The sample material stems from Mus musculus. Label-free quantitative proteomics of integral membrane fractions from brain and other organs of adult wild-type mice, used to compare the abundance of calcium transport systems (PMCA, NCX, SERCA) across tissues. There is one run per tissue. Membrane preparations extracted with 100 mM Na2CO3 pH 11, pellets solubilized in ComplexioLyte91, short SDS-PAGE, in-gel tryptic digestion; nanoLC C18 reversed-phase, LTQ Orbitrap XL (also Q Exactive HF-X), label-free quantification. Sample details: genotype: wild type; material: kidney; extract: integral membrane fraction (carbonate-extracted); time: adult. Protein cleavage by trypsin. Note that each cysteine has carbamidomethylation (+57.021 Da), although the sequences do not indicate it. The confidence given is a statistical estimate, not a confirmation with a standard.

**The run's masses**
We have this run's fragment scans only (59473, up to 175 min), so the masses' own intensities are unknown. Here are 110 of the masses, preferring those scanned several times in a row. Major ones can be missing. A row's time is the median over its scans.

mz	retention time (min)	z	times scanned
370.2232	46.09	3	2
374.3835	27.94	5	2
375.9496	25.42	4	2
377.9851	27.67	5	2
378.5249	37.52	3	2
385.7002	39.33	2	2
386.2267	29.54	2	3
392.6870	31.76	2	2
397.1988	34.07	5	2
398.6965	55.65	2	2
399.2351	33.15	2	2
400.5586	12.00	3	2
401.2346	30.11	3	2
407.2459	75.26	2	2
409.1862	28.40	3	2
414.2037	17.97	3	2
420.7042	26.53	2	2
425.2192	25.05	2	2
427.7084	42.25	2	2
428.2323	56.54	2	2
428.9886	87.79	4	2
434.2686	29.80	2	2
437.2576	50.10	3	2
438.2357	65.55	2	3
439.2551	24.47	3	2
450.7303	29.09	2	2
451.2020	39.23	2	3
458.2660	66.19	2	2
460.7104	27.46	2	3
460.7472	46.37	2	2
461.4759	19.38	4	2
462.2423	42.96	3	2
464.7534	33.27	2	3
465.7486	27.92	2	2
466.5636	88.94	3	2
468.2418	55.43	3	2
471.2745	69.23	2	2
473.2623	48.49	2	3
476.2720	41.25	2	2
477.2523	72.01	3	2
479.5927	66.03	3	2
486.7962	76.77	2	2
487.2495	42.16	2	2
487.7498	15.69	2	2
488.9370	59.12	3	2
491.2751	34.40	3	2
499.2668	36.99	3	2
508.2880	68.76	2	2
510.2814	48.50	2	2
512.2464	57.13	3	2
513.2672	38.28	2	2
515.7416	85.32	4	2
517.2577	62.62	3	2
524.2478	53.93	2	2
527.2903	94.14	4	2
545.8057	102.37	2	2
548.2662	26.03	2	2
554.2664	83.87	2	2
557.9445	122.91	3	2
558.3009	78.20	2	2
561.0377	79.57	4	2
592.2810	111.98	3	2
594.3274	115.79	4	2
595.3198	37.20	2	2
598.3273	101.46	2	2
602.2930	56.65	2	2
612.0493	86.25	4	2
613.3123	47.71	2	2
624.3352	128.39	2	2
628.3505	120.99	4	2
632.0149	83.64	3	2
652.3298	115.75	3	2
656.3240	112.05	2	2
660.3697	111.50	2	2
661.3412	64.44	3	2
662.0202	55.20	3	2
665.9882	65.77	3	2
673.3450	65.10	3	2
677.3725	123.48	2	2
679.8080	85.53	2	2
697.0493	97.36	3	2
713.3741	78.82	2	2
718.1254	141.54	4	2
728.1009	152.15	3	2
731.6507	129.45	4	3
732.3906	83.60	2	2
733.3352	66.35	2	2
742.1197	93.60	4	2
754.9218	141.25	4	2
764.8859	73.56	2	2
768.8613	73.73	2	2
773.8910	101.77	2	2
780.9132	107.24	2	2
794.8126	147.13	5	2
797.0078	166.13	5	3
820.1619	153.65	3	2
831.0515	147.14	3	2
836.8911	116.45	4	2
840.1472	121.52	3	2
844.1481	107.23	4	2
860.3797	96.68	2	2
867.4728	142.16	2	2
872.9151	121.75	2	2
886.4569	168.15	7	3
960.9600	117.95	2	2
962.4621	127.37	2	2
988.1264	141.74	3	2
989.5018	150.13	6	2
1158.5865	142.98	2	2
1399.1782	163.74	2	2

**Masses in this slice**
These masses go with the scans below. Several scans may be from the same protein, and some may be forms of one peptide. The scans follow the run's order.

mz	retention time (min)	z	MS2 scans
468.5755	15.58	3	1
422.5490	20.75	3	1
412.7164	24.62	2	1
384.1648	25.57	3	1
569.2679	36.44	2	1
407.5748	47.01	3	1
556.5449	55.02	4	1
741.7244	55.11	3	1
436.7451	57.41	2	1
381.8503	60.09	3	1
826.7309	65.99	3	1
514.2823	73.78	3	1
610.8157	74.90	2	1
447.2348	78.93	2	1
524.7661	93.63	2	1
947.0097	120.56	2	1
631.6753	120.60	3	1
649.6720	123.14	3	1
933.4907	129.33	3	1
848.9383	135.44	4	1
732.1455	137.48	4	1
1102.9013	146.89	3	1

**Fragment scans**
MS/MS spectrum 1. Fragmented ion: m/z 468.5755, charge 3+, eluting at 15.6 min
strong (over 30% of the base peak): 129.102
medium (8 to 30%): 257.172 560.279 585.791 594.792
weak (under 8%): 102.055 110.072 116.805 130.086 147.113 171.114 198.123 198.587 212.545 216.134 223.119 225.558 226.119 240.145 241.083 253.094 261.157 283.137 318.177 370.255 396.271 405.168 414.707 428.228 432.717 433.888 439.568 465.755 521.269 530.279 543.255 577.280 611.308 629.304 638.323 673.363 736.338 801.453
Peptide: SKEEEKLNQGNK
Match confidence: 99%
Alternatives: none close
Protein: Myelin protein zero-like protein 2 (Mpzl2, O70255)
Explained peaks:
imm E 102.06
y1-H2O 129.10
y1-NH3 130.09
y1 147.11
b2-H2O 198.12
b2 216.13
y2 261.16
y3 318.18
y4-H2O 428.23
y11+++ 439.57
y8++ 465.76
y9-H2O++ 521.27
y9++ 530.28
y5-NH3 543.26
y5 560.28
y10-H2O++ 585.79
y10++ 594.79
b11++ 629.30
y6 673.36
y7 801.45

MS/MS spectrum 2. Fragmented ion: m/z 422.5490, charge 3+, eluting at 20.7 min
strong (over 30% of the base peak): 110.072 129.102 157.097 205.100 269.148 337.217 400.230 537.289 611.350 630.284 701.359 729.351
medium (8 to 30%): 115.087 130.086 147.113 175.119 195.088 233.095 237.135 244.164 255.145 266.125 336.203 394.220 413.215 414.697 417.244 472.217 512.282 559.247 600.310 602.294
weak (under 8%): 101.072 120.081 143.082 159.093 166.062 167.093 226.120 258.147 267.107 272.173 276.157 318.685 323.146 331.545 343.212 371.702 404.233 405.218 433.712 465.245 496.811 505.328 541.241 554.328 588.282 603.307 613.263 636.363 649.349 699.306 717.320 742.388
Peptide: READSAVHGAPR
Match confidence: 99%
Alternatives: none close
Protein: Lysosomal dipeptide transporter MFSD1 (Mfsd1, Q9DC37)
Explained peaks:
imm H 110.07
internal HG-CO 167.09
y1 175.12
internal HG 195.09
internal GAP 226.12
internal VH 237.14
y2-NH3 255.15
internal SAV 258.15
internal HGA 266.13
y5++ 269.15
y2 272.17
y6++ 318.69
y3 343.21
y4 400.23
b8++ 433.71
b4 472.22
y5 537.29
b5-H2O 541.24
b5 559.25
a6 602.29
b6-NH3 613.26
b6 630.28
y6 636.36
a7 701.36
b7 729.35

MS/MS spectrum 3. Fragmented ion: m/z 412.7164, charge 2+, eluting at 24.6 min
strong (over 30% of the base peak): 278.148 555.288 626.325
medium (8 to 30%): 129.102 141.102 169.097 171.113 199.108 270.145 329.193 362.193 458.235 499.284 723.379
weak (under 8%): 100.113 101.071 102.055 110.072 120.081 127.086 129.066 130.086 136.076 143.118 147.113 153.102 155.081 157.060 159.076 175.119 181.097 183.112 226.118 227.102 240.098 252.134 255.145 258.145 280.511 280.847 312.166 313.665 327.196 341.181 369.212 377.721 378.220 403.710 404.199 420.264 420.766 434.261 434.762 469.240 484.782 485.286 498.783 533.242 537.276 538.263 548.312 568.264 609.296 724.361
Peptide: TPAPEGPR
Match confidence: 99%
Alternatives: none close
Protein: Patatin-like phospholipase domain-containing protein 6 (Pnpla6, Q3TRM4)
Explained peaks:
imm E 102.06
internal GP-CO 127.09
internal PA-CO 141.10
internal GP 155.08
internal PA 169.10
a2 171.11
y1 175.12
b2-H2O 181.10
b2 199.11
internal PE 227.10
b3-H2O 252.13
y2-NH3 255.15
b3 270.15
y5++ 278.15
y3-NH3 312.17
y6++ 313.67
y3 329.19
y7++ 362.19
parent-H2O++ 403.71
parent-NH3++ 404.20
y4 458.24
y5-H2O 537.28
y5-NH3 538.26
y5 555.29
y6-NH3 609.30
y6 626.33
y7 723.38

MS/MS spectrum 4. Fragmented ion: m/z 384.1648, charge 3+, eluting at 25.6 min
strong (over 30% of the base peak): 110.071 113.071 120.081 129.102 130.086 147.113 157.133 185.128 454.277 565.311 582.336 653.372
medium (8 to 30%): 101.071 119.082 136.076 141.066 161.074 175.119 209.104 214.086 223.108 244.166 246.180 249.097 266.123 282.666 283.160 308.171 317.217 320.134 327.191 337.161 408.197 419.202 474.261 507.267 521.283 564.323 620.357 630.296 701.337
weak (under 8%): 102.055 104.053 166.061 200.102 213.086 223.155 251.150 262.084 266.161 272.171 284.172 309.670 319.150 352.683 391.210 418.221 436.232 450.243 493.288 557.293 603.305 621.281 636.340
Peptide: GMTCASCVHK
Match confidence: 90%
Alternatives: none close
Protein: Copper-transporting ATPase 1 (Atp7a, Q64430)
Explained peaks:
imm M 104.05
imm H 110.07
y1-H2O 129.10
y1-NH3 130.09
y1 147.11
a2 161.07
y2-H2O 266.16
y2 284.17
y5 630.30
y6 701.34

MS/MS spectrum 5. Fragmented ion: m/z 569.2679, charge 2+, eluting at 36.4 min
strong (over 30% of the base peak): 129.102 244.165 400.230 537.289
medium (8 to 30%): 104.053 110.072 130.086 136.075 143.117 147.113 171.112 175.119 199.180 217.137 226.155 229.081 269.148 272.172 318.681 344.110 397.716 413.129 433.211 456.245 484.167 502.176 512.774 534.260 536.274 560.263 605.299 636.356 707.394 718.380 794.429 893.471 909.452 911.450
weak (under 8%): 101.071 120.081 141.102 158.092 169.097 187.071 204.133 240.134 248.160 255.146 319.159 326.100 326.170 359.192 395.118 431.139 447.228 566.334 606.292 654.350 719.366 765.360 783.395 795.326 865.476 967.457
Compared with scan 2, this peptide measures about 128.10 Da lighter. Shared peaks include scan 2's y1, y2, y4, y5, y5++, y6 and y6++. Shifted by that mass: that scan's b4 to 344.11 (b3 here), b5 to 431.14 (b4 here), b6 to 502.18 (b5 here).
Peptide: (fo)-EADSAVHGAPR
Match confidence: 90%
Alternatives: none close
Protein: Lysosomal dipeptide transporter MFSD1 (Mfsd1, Q9DC37)
Explained peaks:
imm H 110.07
internal AP-CO 141.10
internal AV-CO 143.12
y1-NH3 158.09
internal AP 169.10
internal AV 171.11
y1 175.12
internal AD 187.07
b2 229.08
y2-NH3 255.15
y5++ 269.15
y2 272.17
y6++ 318.68
b3-H2O 326.10
b3 344.11
y8++ 397.72
y4 400.23
b4-H2O 413.13
b4 431.14
b5-H2O 484.17
b5 502.18
y5 537.29
parent-H2O++ 560.26
y6 636.36
y7 707.39
y8 794.43
b8 795.33
y9 909.45

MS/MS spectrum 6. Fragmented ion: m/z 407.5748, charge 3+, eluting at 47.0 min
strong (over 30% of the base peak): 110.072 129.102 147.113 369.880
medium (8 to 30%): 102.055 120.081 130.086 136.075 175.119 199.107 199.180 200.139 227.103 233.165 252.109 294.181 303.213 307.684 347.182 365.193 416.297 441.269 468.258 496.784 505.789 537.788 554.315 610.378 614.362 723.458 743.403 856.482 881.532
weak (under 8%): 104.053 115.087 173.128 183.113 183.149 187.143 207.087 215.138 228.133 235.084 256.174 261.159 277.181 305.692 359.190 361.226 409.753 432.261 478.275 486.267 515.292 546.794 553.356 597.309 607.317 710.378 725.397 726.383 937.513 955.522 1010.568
Peptide: LPEGTLGHIKR
Match confidence: 99%
Alternatives: none close
Protein: Patatin-like phospholipase domain-containing protein 6 (Pnpla6, Q3TRM4)
Explained peaks:
imm E 102.06
imm H 110.07
y1 175.12
a2 183.15
y3-NH3++ 200.14
y4++ 277.18
y2 303.21
y5++ 305.69
y10+++ 369.88
y3 416.30
y8-H2O++ 432.26
y8++ 441.27
y9-H2O++ 496.78
y9++ 505.79
b10-NH3++ 515.29
y4 553.36
y10++ 554.32
y5 610.38
y6 723.46
y8 881.53
y9 1010.57
Further peaks fit a co-eluting peptide: HNLIEVRPDK [z=3] - y1 147.11, b2 252.11, y3 359.19, b3 365.19, b4 478.28, b5 607.32, y5 614.36, y6 743.40, y7 856.48

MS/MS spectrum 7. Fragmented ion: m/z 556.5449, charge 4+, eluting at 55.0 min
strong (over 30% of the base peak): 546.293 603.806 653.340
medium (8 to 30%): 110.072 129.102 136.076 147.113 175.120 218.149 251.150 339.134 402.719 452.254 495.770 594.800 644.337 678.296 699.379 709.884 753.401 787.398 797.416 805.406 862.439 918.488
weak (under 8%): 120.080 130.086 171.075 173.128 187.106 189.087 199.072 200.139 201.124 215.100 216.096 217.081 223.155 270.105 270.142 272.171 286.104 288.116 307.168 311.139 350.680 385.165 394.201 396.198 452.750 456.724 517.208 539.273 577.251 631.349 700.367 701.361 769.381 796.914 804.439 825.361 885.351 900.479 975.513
Peptide: KVSQSTSSLVDTSVSTTSRPR
Match confidence: 99%
Alternatives: none close
Protein: Patatin-like phospholipase domain-containing protein 6 (Pnpla6, Q3TRM4)
Explained peaks:
internal ST-H2O 171.08
internal SL-CO 173.13
y1 175.12
internal VS 187.11
internal ST 189.09
internal DT-H2O 199.07
internal SL 201.12
internal SQ 216.10
internal DT 217.08
y2 272.17
b6-H2O++ 307.17
b8-H2O++ 394.20
y7++ 402.72
y8++ 452.25
y9++ 495.77
y10++ 546.29
y11-H2O++ 594.80
y11++ 603.81
y12-H2O++ 644.34
y12++ 653.34
b7-H2O 700.37
b14-H2O++ 701.36
y13++ 709.88
y14++ 753.40
b8-H2O 787.40
y15++ 796.91
y15++ 13C 797.42
y7 804.44
b8 805.41
b9-H2O 900.48
b9 918.49

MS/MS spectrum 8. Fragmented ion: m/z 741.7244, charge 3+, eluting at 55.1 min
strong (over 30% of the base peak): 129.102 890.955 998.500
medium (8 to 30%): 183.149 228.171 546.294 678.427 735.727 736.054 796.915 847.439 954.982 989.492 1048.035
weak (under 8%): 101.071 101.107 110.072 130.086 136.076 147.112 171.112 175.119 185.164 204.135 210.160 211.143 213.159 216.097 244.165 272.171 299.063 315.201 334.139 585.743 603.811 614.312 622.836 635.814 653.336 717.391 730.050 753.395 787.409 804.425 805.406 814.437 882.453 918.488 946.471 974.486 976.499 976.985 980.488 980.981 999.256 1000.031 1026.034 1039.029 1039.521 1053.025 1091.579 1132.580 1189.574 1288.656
The same neutral mass as scan 7, in a different charge state and at about the same time. The peaks in common include scan 7's y1, y2, y7, y10++, y11++, y12++, y14++ and y15++.
Peptide: KVSQSTSSLVDTSVSTTSRPR
Match confidence: 99%
Alternatives: none close
Protein: Patatin-like phospholipase domain-containing protein 6 (Pnpla6, Q3TRM4)
Explained peaks:
imm Q 101.07
a1 101.11
y1 175.12
internal LV-CO 185.16
b2-H2O 210.16
b2-NH3 211.14
internal LV 213.16
internal SQ 216.10
b2 228.17
y2 272.17
b3 315.20
y10++ 546.29
y11++ 603.81
b6-NH3 614.31
y12++ 653.34
parent-H2O+++ 735.73
parent-NH3+++ 736.05
y14++ 753.40
y15++ 796.92
y7 804.43
b8 805.41
y16++ 847.44
y17++ 890.96
b9 918.49
y18-NH3++ 946.47
y18++ 954.98
b19++ 976.50
y19-H2O++ 989.49
y19++ 998.50
y20-H2O++ 1039.03
y20-NH3++ 1039.52
y20++ 1048.04
y10 1091.58
b11 1132.58
y11-NH3 1189.57
y12-NH3 1288.66

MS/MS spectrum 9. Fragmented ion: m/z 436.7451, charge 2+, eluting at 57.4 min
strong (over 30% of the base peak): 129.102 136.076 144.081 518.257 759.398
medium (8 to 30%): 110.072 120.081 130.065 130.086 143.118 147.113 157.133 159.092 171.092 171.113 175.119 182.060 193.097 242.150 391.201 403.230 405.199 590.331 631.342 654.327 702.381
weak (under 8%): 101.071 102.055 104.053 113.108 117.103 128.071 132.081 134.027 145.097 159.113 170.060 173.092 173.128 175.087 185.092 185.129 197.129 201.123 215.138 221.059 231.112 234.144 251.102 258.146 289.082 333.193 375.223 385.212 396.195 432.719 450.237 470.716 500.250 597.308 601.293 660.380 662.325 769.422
Peptide: LGAIDVER
Match confidence: 99%
Alternatives: none close
Protein: Copper-transporting ATPase 1 (Atp7a, Q64430)
Explained peaks:
imm E 102.06
a2 143.12
b2 171.11
y1 175.12
b3 242.15
y3 403.23
y4-H2O 500.25
y4 518.26
y5 631.34
y6 702.38
y7 759.40

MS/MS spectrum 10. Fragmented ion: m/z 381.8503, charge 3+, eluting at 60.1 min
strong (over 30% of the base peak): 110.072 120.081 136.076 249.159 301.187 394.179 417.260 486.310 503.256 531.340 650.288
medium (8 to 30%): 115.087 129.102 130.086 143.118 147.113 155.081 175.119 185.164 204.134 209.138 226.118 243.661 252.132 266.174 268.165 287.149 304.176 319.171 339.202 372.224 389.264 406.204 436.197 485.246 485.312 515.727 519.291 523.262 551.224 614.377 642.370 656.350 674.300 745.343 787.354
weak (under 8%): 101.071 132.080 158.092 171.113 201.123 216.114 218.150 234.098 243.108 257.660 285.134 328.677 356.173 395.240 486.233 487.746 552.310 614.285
Peptide: LGWHVDCTR
Match confidence: 99%
Alternatives: none close
Protein: Membrane progesterone receptor epsilon (Paqr9, Q6TCG2)
Explained peaks:
imm H 110.07
a2 143.12
y1-NH3 158.09
b2 171.11
y1 175.12
y6++ 394.18
y3 436.20
y8++ 515.73
y4 551.22
y5 650.29
y6 787.35
Further peaks fit a co-eluting peptide: FRLPQPSSGR [z=3] - b2 304.18, y3 319.17, y4 406.20, b3 417.26, y5 503.26, b5 642.37

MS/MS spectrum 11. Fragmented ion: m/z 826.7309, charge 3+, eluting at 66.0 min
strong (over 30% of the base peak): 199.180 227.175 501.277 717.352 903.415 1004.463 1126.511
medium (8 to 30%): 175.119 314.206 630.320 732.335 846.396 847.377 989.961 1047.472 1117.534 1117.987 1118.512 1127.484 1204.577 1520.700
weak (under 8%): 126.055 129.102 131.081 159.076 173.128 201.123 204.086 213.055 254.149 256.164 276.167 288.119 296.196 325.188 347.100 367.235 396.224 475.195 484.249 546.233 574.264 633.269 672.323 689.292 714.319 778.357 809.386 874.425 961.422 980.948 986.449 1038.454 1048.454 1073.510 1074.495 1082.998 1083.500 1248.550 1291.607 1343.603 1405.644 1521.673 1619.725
Peptide: ILSAQ(deam)GCKVDNSSLTGESEPQTR
Match confidence: 98%
Alternatives: none close
Protein: Potassium-transporting ATPase alpha chain 1 (Atp4a, Q64436)
Explained peaks:
internal SA-CO 131.08
internal SA 159.08
internal LS-CO 173.13
y1 175.12
a2 199.18
internal LS 201.12
b2 227.18
y2 276.17
internal SAQ(deam) 288.12
b3-H2O 296.20
b3 314.21
internal Q(deam)GC 347.10
b4-H2O 367.24
internal Q(deam)GCK 475.20
y4-NH3 484.25
y4 501.28
y5 630.32
b13-H2O++ 672.32
b7-NH3 714.32
y6 717.35
y7 846.40
y16++ 874.43
y8 903.42
b19-NH3++ 980.95
y9-H2O 986.45
y9 1004.46
y19-H2O++ 1038.45
y19++ 1047.47
y20++ 1083.00
y20++ 13C 1083.50
y10 1117.53
y21-NH3++ 1117.99
y21++ 1126.51
y11 1204.58
y12 1291.61
y13 1405.64

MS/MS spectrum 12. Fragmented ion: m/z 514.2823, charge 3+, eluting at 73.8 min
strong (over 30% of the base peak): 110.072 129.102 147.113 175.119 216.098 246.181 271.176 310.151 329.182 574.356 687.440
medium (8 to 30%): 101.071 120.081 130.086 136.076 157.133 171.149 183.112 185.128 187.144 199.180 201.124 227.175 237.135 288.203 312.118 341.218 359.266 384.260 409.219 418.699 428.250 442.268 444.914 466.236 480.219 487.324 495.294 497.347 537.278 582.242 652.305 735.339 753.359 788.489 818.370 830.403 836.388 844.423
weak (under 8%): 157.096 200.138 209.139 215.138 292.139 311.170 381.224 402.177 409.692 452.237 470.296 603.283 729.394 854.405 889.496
Peptide: ATHVGADTTLSQIVK
Match confidence: 99%
Alternatives: none close
Protein: Copper-transporting ATPase 1 (Atp7a, Q64430)
Explained peaks:
imm Q 101.07
imm H 110.07
y1-H2O 129.10
y1-NH3 130.09
y1 147.11
internal VG 157.10
internal LS-H2O 183.11
internal TL-CO 187.14
internal LS 201.12
internal HV-CO 209.14
internal TL 215.14
internal SQ 216.10
internal HV 237.14
y2 246.18
b3-H2O 292.14
b3 310.15
internal LSQ-H2O 311.17
internal LSQ 329.18
internal QIV 341.22
y3 359.27
a4 381.22
b4 409.22
b9-H2O++ 418.70
internal SQIV 428.25
internal LSQI 442.27
b5 466.24
y4-NH3 470.30
y4 487.32
b6 537.28
y5 574.36
b7 652.31
y6 687.44
b8-H2O 735.34
b8 753.36
y7 788.49
b9-H2O 836.39
b9 854.41

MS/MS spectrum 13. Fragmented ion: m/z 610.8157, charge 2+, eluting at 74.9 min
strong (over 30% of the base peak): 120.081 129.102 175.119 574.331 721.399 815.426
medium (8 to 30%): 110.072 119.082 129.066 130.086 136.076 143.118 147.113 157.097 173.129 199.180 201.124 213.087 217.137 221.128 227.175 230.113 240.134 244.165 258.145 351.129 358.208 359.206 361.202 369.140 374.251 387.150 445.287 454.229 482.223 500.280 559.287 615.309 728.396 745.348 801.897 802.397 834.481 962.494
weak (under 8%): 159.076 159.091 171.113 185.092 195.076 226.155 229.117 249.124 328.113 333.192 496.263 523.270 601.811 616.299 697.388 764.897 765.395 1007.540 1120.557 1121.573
Peptide: (pyro)-QTSSIFEAAKR
Match confidence: 99%
Alternatives: none close
Protein: Patatin-like phospholipase domain-containing protein 6 (Pnpla6, Q3TRM4)
Explained peaks:
imm F 120.08
y1 175.12
a2 185.09
b2-H2O 195.08
b2 213.09
y6++ 361.20
b4-H2O 369.14
y3 374.25
b4 387.15
y4 445.29
b5-H2O 482.22
y9-NH3++ 496.26
y5 574.33
parent-H2O++ 601.81
y6 721.40
y7 834.48

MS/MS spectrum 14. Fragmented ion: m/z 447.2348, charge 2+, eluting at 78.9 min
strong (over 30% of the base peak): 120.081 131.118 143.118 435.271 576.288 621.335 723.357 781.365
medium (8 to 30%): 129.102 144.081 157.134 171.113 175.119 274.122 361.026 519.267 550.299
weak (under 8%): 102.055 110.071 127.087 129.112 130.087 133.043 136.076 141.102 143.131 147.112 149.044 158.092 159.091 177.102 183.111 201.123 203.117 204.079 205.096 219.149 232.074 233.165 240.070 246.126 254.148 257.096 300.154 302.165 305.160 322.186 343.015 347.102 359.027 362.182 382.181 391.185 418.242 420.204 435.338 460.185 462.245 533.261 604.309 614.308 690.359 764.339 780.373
Peptide: AVFGGWTR
Match confidence: 95%
Alternatives: none close
Protein: Patatin-like phospholipase domain-containing protein 6 (Pnpla6, Q3TRM4)
Explained peaks:
imm F 120.08
imm R 129.11
a2 143.12
y1-NH3 158.09
imm W 159.09
b2 171.11
y1 175.12
y6++ 362.18
y3 462.25
y4 519.27
y5 576.29
y6 723.36
Further peaks fit a co-eluting peptide: ICADLFR [z=2] - b2 274.12, y2 322.19, y3 435.27, b4 460.19, y4 550.30, y5 621.34, y6 781.37

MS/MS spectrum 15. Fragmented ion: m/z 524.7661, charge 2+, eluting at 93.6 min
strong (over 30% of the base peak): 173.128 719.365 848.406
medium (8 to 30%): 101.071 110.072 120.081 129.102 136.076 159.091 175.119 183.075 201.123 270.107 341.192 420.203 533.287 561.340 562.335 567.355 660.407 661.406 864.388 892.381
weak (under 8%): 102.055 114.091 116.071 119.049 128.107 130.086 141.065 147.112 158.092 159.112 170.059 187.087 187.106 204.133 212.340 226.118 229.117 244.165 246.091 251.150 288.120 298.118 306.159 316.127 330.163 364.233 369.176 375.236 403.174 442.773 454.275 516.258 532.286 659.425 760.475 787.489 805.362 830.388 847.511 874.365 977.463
Peptide: TVEWLNMR
Match confidence: 99%
Alternatives: none close
Protein: Patatin-like phospholipase domain-containing protein 6 (Pnpla6, Q3TRM4) (or a close relative)
Explained peaks:
imm E 102.06
y1-NH3 158.09
imm W 159.09
a2 173.13
y1 175.12
b2 201.12
internal VE 229.12
internal NM 246.09
internal EW-H2O 298.12
y2 306.16
internal EW 316.13
b3 330.16
y3-NH3 403.17
y3 420.20
y4 533.29
y5 719.37
y6 848.41

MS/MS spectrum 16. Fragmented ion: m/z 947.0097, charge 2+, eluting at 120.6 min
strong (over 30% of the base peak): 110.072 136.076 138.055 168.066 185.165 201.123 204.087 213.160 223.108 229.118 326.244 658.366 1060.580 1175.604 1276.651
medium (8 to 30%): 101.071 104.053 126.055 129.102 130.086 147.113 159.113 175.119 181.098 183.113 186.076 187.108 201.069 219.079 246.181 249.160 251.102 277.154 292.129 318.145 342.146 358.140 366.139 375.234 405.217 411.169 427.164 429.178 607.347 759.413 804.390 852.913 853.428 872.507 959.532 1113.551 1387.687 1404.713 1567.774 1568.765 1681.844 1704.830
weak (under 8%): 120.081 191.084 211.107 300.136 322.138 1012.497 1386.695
Peptide: IVLYQTDTSLTPWTVR
Match confidence: 99%
Alternatives: none close
Protein: Patatin-like phospholipase domain-containing protein 6 (Pnpla6, Q3TRM4)
Explained peaks:
imm Q 101.07
imm Y 136.08
y1 175.12
internal SL-H2O 183.11
a2 185.17
internal SL 201.12
b2 213.16
internal LY-CO 249.16
internal LY 277.15
internal YQ 292.13
b3 326.24
y3 375.23
y5 658.37
y6 759.41
y8 959.53
y9 1060.58
y10 1175.60
y11 1276.65
y12-H2O 1386.70
y12-NH3 1387.69
y12 1404.71
y13 1567.77
y13 13C 1568.77

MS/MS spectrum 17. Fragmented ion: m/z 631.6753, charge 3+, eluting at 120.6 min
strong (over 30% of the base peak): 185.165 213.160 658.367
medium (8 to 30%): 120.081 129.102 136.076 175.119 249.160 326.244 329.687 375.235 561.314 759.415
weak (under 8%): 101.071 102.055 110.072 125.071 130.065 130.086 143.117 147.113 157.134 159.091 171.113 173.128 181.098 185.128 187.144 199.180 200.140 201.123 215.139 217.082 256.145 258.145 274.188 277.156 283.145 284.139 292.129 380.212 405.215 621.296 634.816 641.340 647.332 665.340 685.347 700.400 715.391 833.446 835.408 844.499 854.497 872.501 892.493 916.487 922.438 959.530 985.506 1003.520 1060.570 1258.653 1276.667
Same neutral mass as scan 16, at another charge and at about the same time. The peaks in common include scan 16's b2, b3, y1, y3, y5, y6, y8 and y9.
Peptide: IVLYQTDTSLTPWTVR
Match confidence: 99%
Alternatives: none close
Protein: Patatin-like phospholipase domain-containing protein 6 (Pnpla6, Q3TRM4)
Explained peaks:
imm Q 101.07
imm Y 136.08
imm W 159.09
internal SL-CO 173.13
y1 175.12
a2 185.17
internal LT-CO 187.14
internal SL 201.12
b2 213.16
internal LT 215.14
internal TD 217.08
internal LY-CO 249.16
internal PW-CO 256.15
y2 274.19
internal LY 277.16
internal PW 284.14
internal YQ 292.13
b3 326.24
y5++ 329.69
y3 375.24
y6++ 380.21
internal LYQ 405.22
y4 561.31
y5-NH3 641.34
y5 658.37
b6-H2O 700.40
y6 759.42
b7 833.45
y7 872.50
y8 959.53
y9 1060.57
y11-H2O 1258.65

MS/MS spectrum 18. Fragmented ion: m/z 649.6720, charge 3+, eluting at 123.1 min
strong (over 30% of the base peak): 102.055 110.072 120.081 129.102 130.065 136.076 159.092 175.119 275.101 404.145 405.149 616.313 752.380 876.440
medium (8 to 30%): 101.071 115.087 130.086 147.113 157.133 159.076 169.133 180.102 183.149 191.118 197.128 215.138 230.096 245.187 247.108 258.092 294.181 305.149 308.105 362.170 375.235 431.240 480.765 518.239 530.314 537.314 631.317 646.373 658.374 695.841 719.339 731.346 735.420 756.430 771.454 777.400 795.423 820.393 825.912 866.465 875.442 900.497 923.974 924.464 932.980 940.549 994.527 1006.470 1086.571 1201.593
Peptide: no reliable match

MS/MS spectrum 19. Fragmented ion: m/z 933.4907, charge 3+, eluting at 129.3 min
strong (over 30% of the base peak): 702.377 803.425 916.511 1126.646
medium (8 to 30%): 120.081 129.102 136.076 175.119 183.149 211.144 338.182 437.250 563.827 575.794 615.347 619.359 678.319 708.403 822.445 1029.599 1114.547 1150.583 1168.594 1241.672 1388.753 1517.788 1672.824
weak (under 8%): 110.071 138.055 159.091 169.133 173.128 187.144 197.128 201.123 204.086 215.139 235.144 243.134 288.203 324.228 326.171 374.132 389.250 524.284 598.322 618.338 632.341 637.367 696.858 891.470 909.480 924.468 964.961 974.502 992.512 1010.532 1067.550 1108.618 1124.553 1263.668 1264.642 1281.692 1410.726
Peptide: SIHVSLANSTGTIEFDPLLTSPETLR
Match confidence: 99%
Alternatives: none close
Protein: Copper-transporting ATPase 1 (Atp7a, Q64430)
Explained peaks:
imm H 110.07
imm F 120.08
a2 173.13
y1 175.12
internal PL-CO 183.15
internal TI-CO 187.14
internal TI-H2O 197.13
b2 201.12
internal PL 211.14
internal TI 215.14
internal IE 243.13
y2 288.20
internal PLL 324.23
internal DPL 326.17
b3 338.18
y3 389.25
b4 437.25
b5 524.28
y10++ 563.83
b12-H2O++ 575.79
y5-NH3 598.32
y5 615.35
b6-H2O 619.36
b13-H2O++ 632.34
b6 637.37
b14-H2O++ 696.86
y6 702.38
b7 708.40
y7 803.43
b8 822.45
b9-H2O 891.47
b9 909.48
y8 916.51
b10-H2O 992.51
b10 1010.53
y9 1029.60
b11 1067.55
y10 1126.65
b12-H2O 1150.58
b12 1168.59
y11 1241.67
b13-H2O 1263.67
b13-NH3 1264.64
b13 1281.69
y12 1388.75
b14 1410.73
y13 1517.79
b16 1672.82

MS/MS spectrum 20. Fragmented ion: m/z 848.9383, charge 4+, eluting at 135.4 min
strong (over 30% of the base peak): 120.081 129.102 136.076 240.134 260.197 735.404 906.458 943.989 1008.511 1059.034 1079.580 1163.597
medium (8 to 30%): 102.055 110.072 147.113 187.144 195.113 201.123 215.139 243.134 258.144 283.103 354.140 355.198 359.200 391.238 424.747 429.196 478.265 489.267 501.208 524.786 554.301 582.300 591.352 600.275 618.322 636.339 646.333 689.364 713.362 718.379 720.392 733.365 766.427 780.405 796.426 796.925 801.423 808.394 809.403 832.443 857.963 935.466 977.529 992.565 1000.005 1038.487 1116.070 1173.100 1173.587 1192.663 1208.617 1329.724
Peptide: KEPPPSVLEADLTEGDLANSHLPSEVLYMLK
Match confidence: 98%
Alternatives: none close
Protein: Patatin-like phospholipase domain-containing protein 6 (Pnpla6, Q3TRM4)
Explained peaks:
imm E 102.06
imm H 110.07
y1-H2O 129.10
imm Y 136.08
y1 147.11
internal LT-CO 187.14
internal PP 195.11
internal LT 215.14
b2-H2O 240.13
internal LE 243.13
b2 258.14
y2 260.20
b3 355.20
b7-H2O++ 359.20
y3 391.24
b8++ 424.75
internal LEAD 429.20
internal PPPSV 478.27
b9++ 489.27
b10++ 524.79
y4 554.30
b11++ 582.30
internal PPPSVL 591.35
b6-H2O 618.32
b6 636.34
b13++ 689.36
b7-NH3 718.38
b7 735.40
y14++ 801.42
y15++ 857.96
y17-NH3++ 935.47
y17++ 943.99
b9 977.53
y18-NH3++ 1000.01
y18++ 1008.51
y19++ 1059.03
y9 1079.58
b11 1163.60
y10 1192.66
y22++ 1208.62
y11 1329.72

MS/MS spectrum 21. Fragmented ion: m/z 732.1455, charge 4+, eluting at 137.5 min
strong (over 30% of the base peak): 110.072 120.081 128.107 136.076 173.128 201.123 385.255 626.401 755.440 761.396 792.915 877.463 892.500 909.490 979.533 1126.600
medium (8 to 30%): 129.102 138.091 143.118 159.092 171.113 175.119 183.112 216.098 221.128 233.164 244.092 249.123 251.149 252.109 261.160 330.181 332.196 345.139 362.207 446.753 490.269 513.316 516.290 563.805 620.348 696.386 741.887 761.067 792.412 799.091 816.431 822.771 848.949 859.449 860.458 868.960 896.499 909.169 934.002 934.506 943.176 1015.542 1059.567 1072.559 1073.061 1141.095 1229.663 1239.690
Peptide: VTFLALHNYLGLTNELFSHEIQPLR
Match confidence: 99%
Alternatives: none close
Protein: Patatin-like phospholipase domain-containing protein 6 (Pnpla6, Q3TRM4)
Explained peaks:
imm H 110.07
imm F 120.08
imm Y 136.08
internal LG-CO 143.12
internal LG 171.11
a2 173.13
y1 175.12
b2-H2O 183.11
b2 201.12
internal TN 216.10
internal TF-CO 221.13
internal FL-CO 233.16
internal NE 244.09
internal TF 249.12
internal LH 251.15
internal HN 252.11
internal FL 261.16
b3-H2O 330.18
internal FLA 332.20
internal TNE 345.14
internal TFL 362.21
y3 385.26
y7++ 446.75
y8++ 490.27
y4 513.32
y9++ 563.81
y10++ 620.35
y5 626.40
y12++ 741.89
y6 755.44
y19+++ 761.07
y19+++ 13C 761.40
y13++ 792.41
y13++ 13C 792.92
y14++ 848.95
y15-NH3++ 868.96
y15++ 877.46
y7 892.50
b8 896.50
y16++ 934.00
y16++ 13C 934.51
y8 979.53
y17++ 1015.54
b9 1059.57
y18++ 1072.56
y18++ 13C 1073.06
y9 1126.60
y19++ 1141.10
b11 1229.66
y10 1239.69

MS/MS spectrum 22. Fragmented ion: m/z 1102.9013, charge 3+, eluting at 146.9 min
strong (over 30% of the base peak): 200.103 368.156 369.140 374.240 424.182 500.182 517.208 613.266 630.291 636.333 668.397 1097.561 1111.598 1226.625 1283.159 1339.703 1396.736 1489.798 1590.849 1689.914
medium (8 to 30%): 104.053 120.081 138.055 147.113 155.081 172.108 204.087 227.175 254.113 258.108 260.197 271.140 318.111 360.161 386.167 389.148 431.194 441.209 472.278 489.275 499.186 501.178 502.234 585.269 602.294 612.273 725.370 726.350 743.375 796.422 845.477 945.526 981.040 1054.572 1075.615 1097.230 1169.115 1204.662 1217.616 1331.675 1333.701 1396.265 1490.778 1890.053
Peptide: no peptide assigned

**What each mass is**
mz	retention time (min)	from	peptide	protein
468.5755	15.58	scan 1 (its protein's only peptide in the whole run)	SKEEEKLNQGNK	Mpzl2 (rests on one peptide)
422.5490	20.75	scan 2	READSAVHGAPR	Mfsd1
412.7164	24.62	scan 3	TPAPEGPR	Pnpla6
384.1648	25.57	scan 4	GMTCASCVHK	Atp7a
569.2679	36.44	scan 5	(fo)-EADSAVHGAPR	Mfsd1
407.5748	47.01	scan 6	LPEGTLGHIKR	Pnpla6
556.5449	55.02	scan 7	KVSQSTSSLVDTSVSTTSRPR	Pnpla6
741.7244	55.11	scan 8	KVSQSTSSLVDTSVSTTSRPR	Pnpla6
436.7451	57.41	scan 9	LGAIDVER	Atp7a
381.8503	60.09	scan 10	LGWHVDCTR	Paqr9
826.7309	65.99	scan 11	ILSAQ(deam)GCKVDNSSLTGESEPQTR	Atp4a
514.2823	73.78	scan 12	ATHVGADTTLSQIVK	Atp7a
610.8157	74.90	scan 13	(pyro)-QTSSIFEAAKR	Pnpla6
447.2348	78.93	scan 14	AVFGGWTR	Pnpla6
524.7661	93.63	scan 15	TVEWLNMR	Pnpla6 (or a close relative)
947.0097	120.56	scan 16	IVLYQTDTSLTPWTVR	Pnpla6
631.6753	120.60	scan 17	IVLYQTDTSLTPWTVR	Pnpla6
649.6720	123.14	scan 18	unlabelled	-
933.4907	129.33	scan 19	SIHVSLANSTGTIEFDPLLTSPETLR	Atp7a
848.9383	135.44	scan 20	KEPPPSVLEADLTEGDLANSHLPSEVLYMLK	Pnpla6
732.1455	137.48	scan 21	VTFLALHNYLGLTNELFSHEIQPLR	Pnpla6
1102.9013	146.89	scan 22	unlabelled	-

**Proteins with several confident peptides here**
- Scans 2 and 5: 2 peptides of Lysosomal dipeptide transporter MFSD1 (Mfsd1, Q9DC37). These scans cover residues 16-27 of its 464 residues.
- Scans 3, 6, 7, 8, 13, 14, 15, 16, 17, 20 and 21: 9 peptides of Patatin-like phospholipase domain-containing protein 6 (Pnpla6, Q3TRM4). These scans cover residues 72-79, 98-118, 145-175, 310-334, 481-491, 704-714, 831-846, 898-905 and 1232-1239 of its 1355 residues. 1 of the peptides could also come from a close relative.
- Scans 4, 9, 12 and 19: 4 peptides of Copper-transporting ATPase 1 (Atp7a, Q64430). These scans cover residues 247-254, 407-432, 563-572 and 895-909 of its 1491 residues.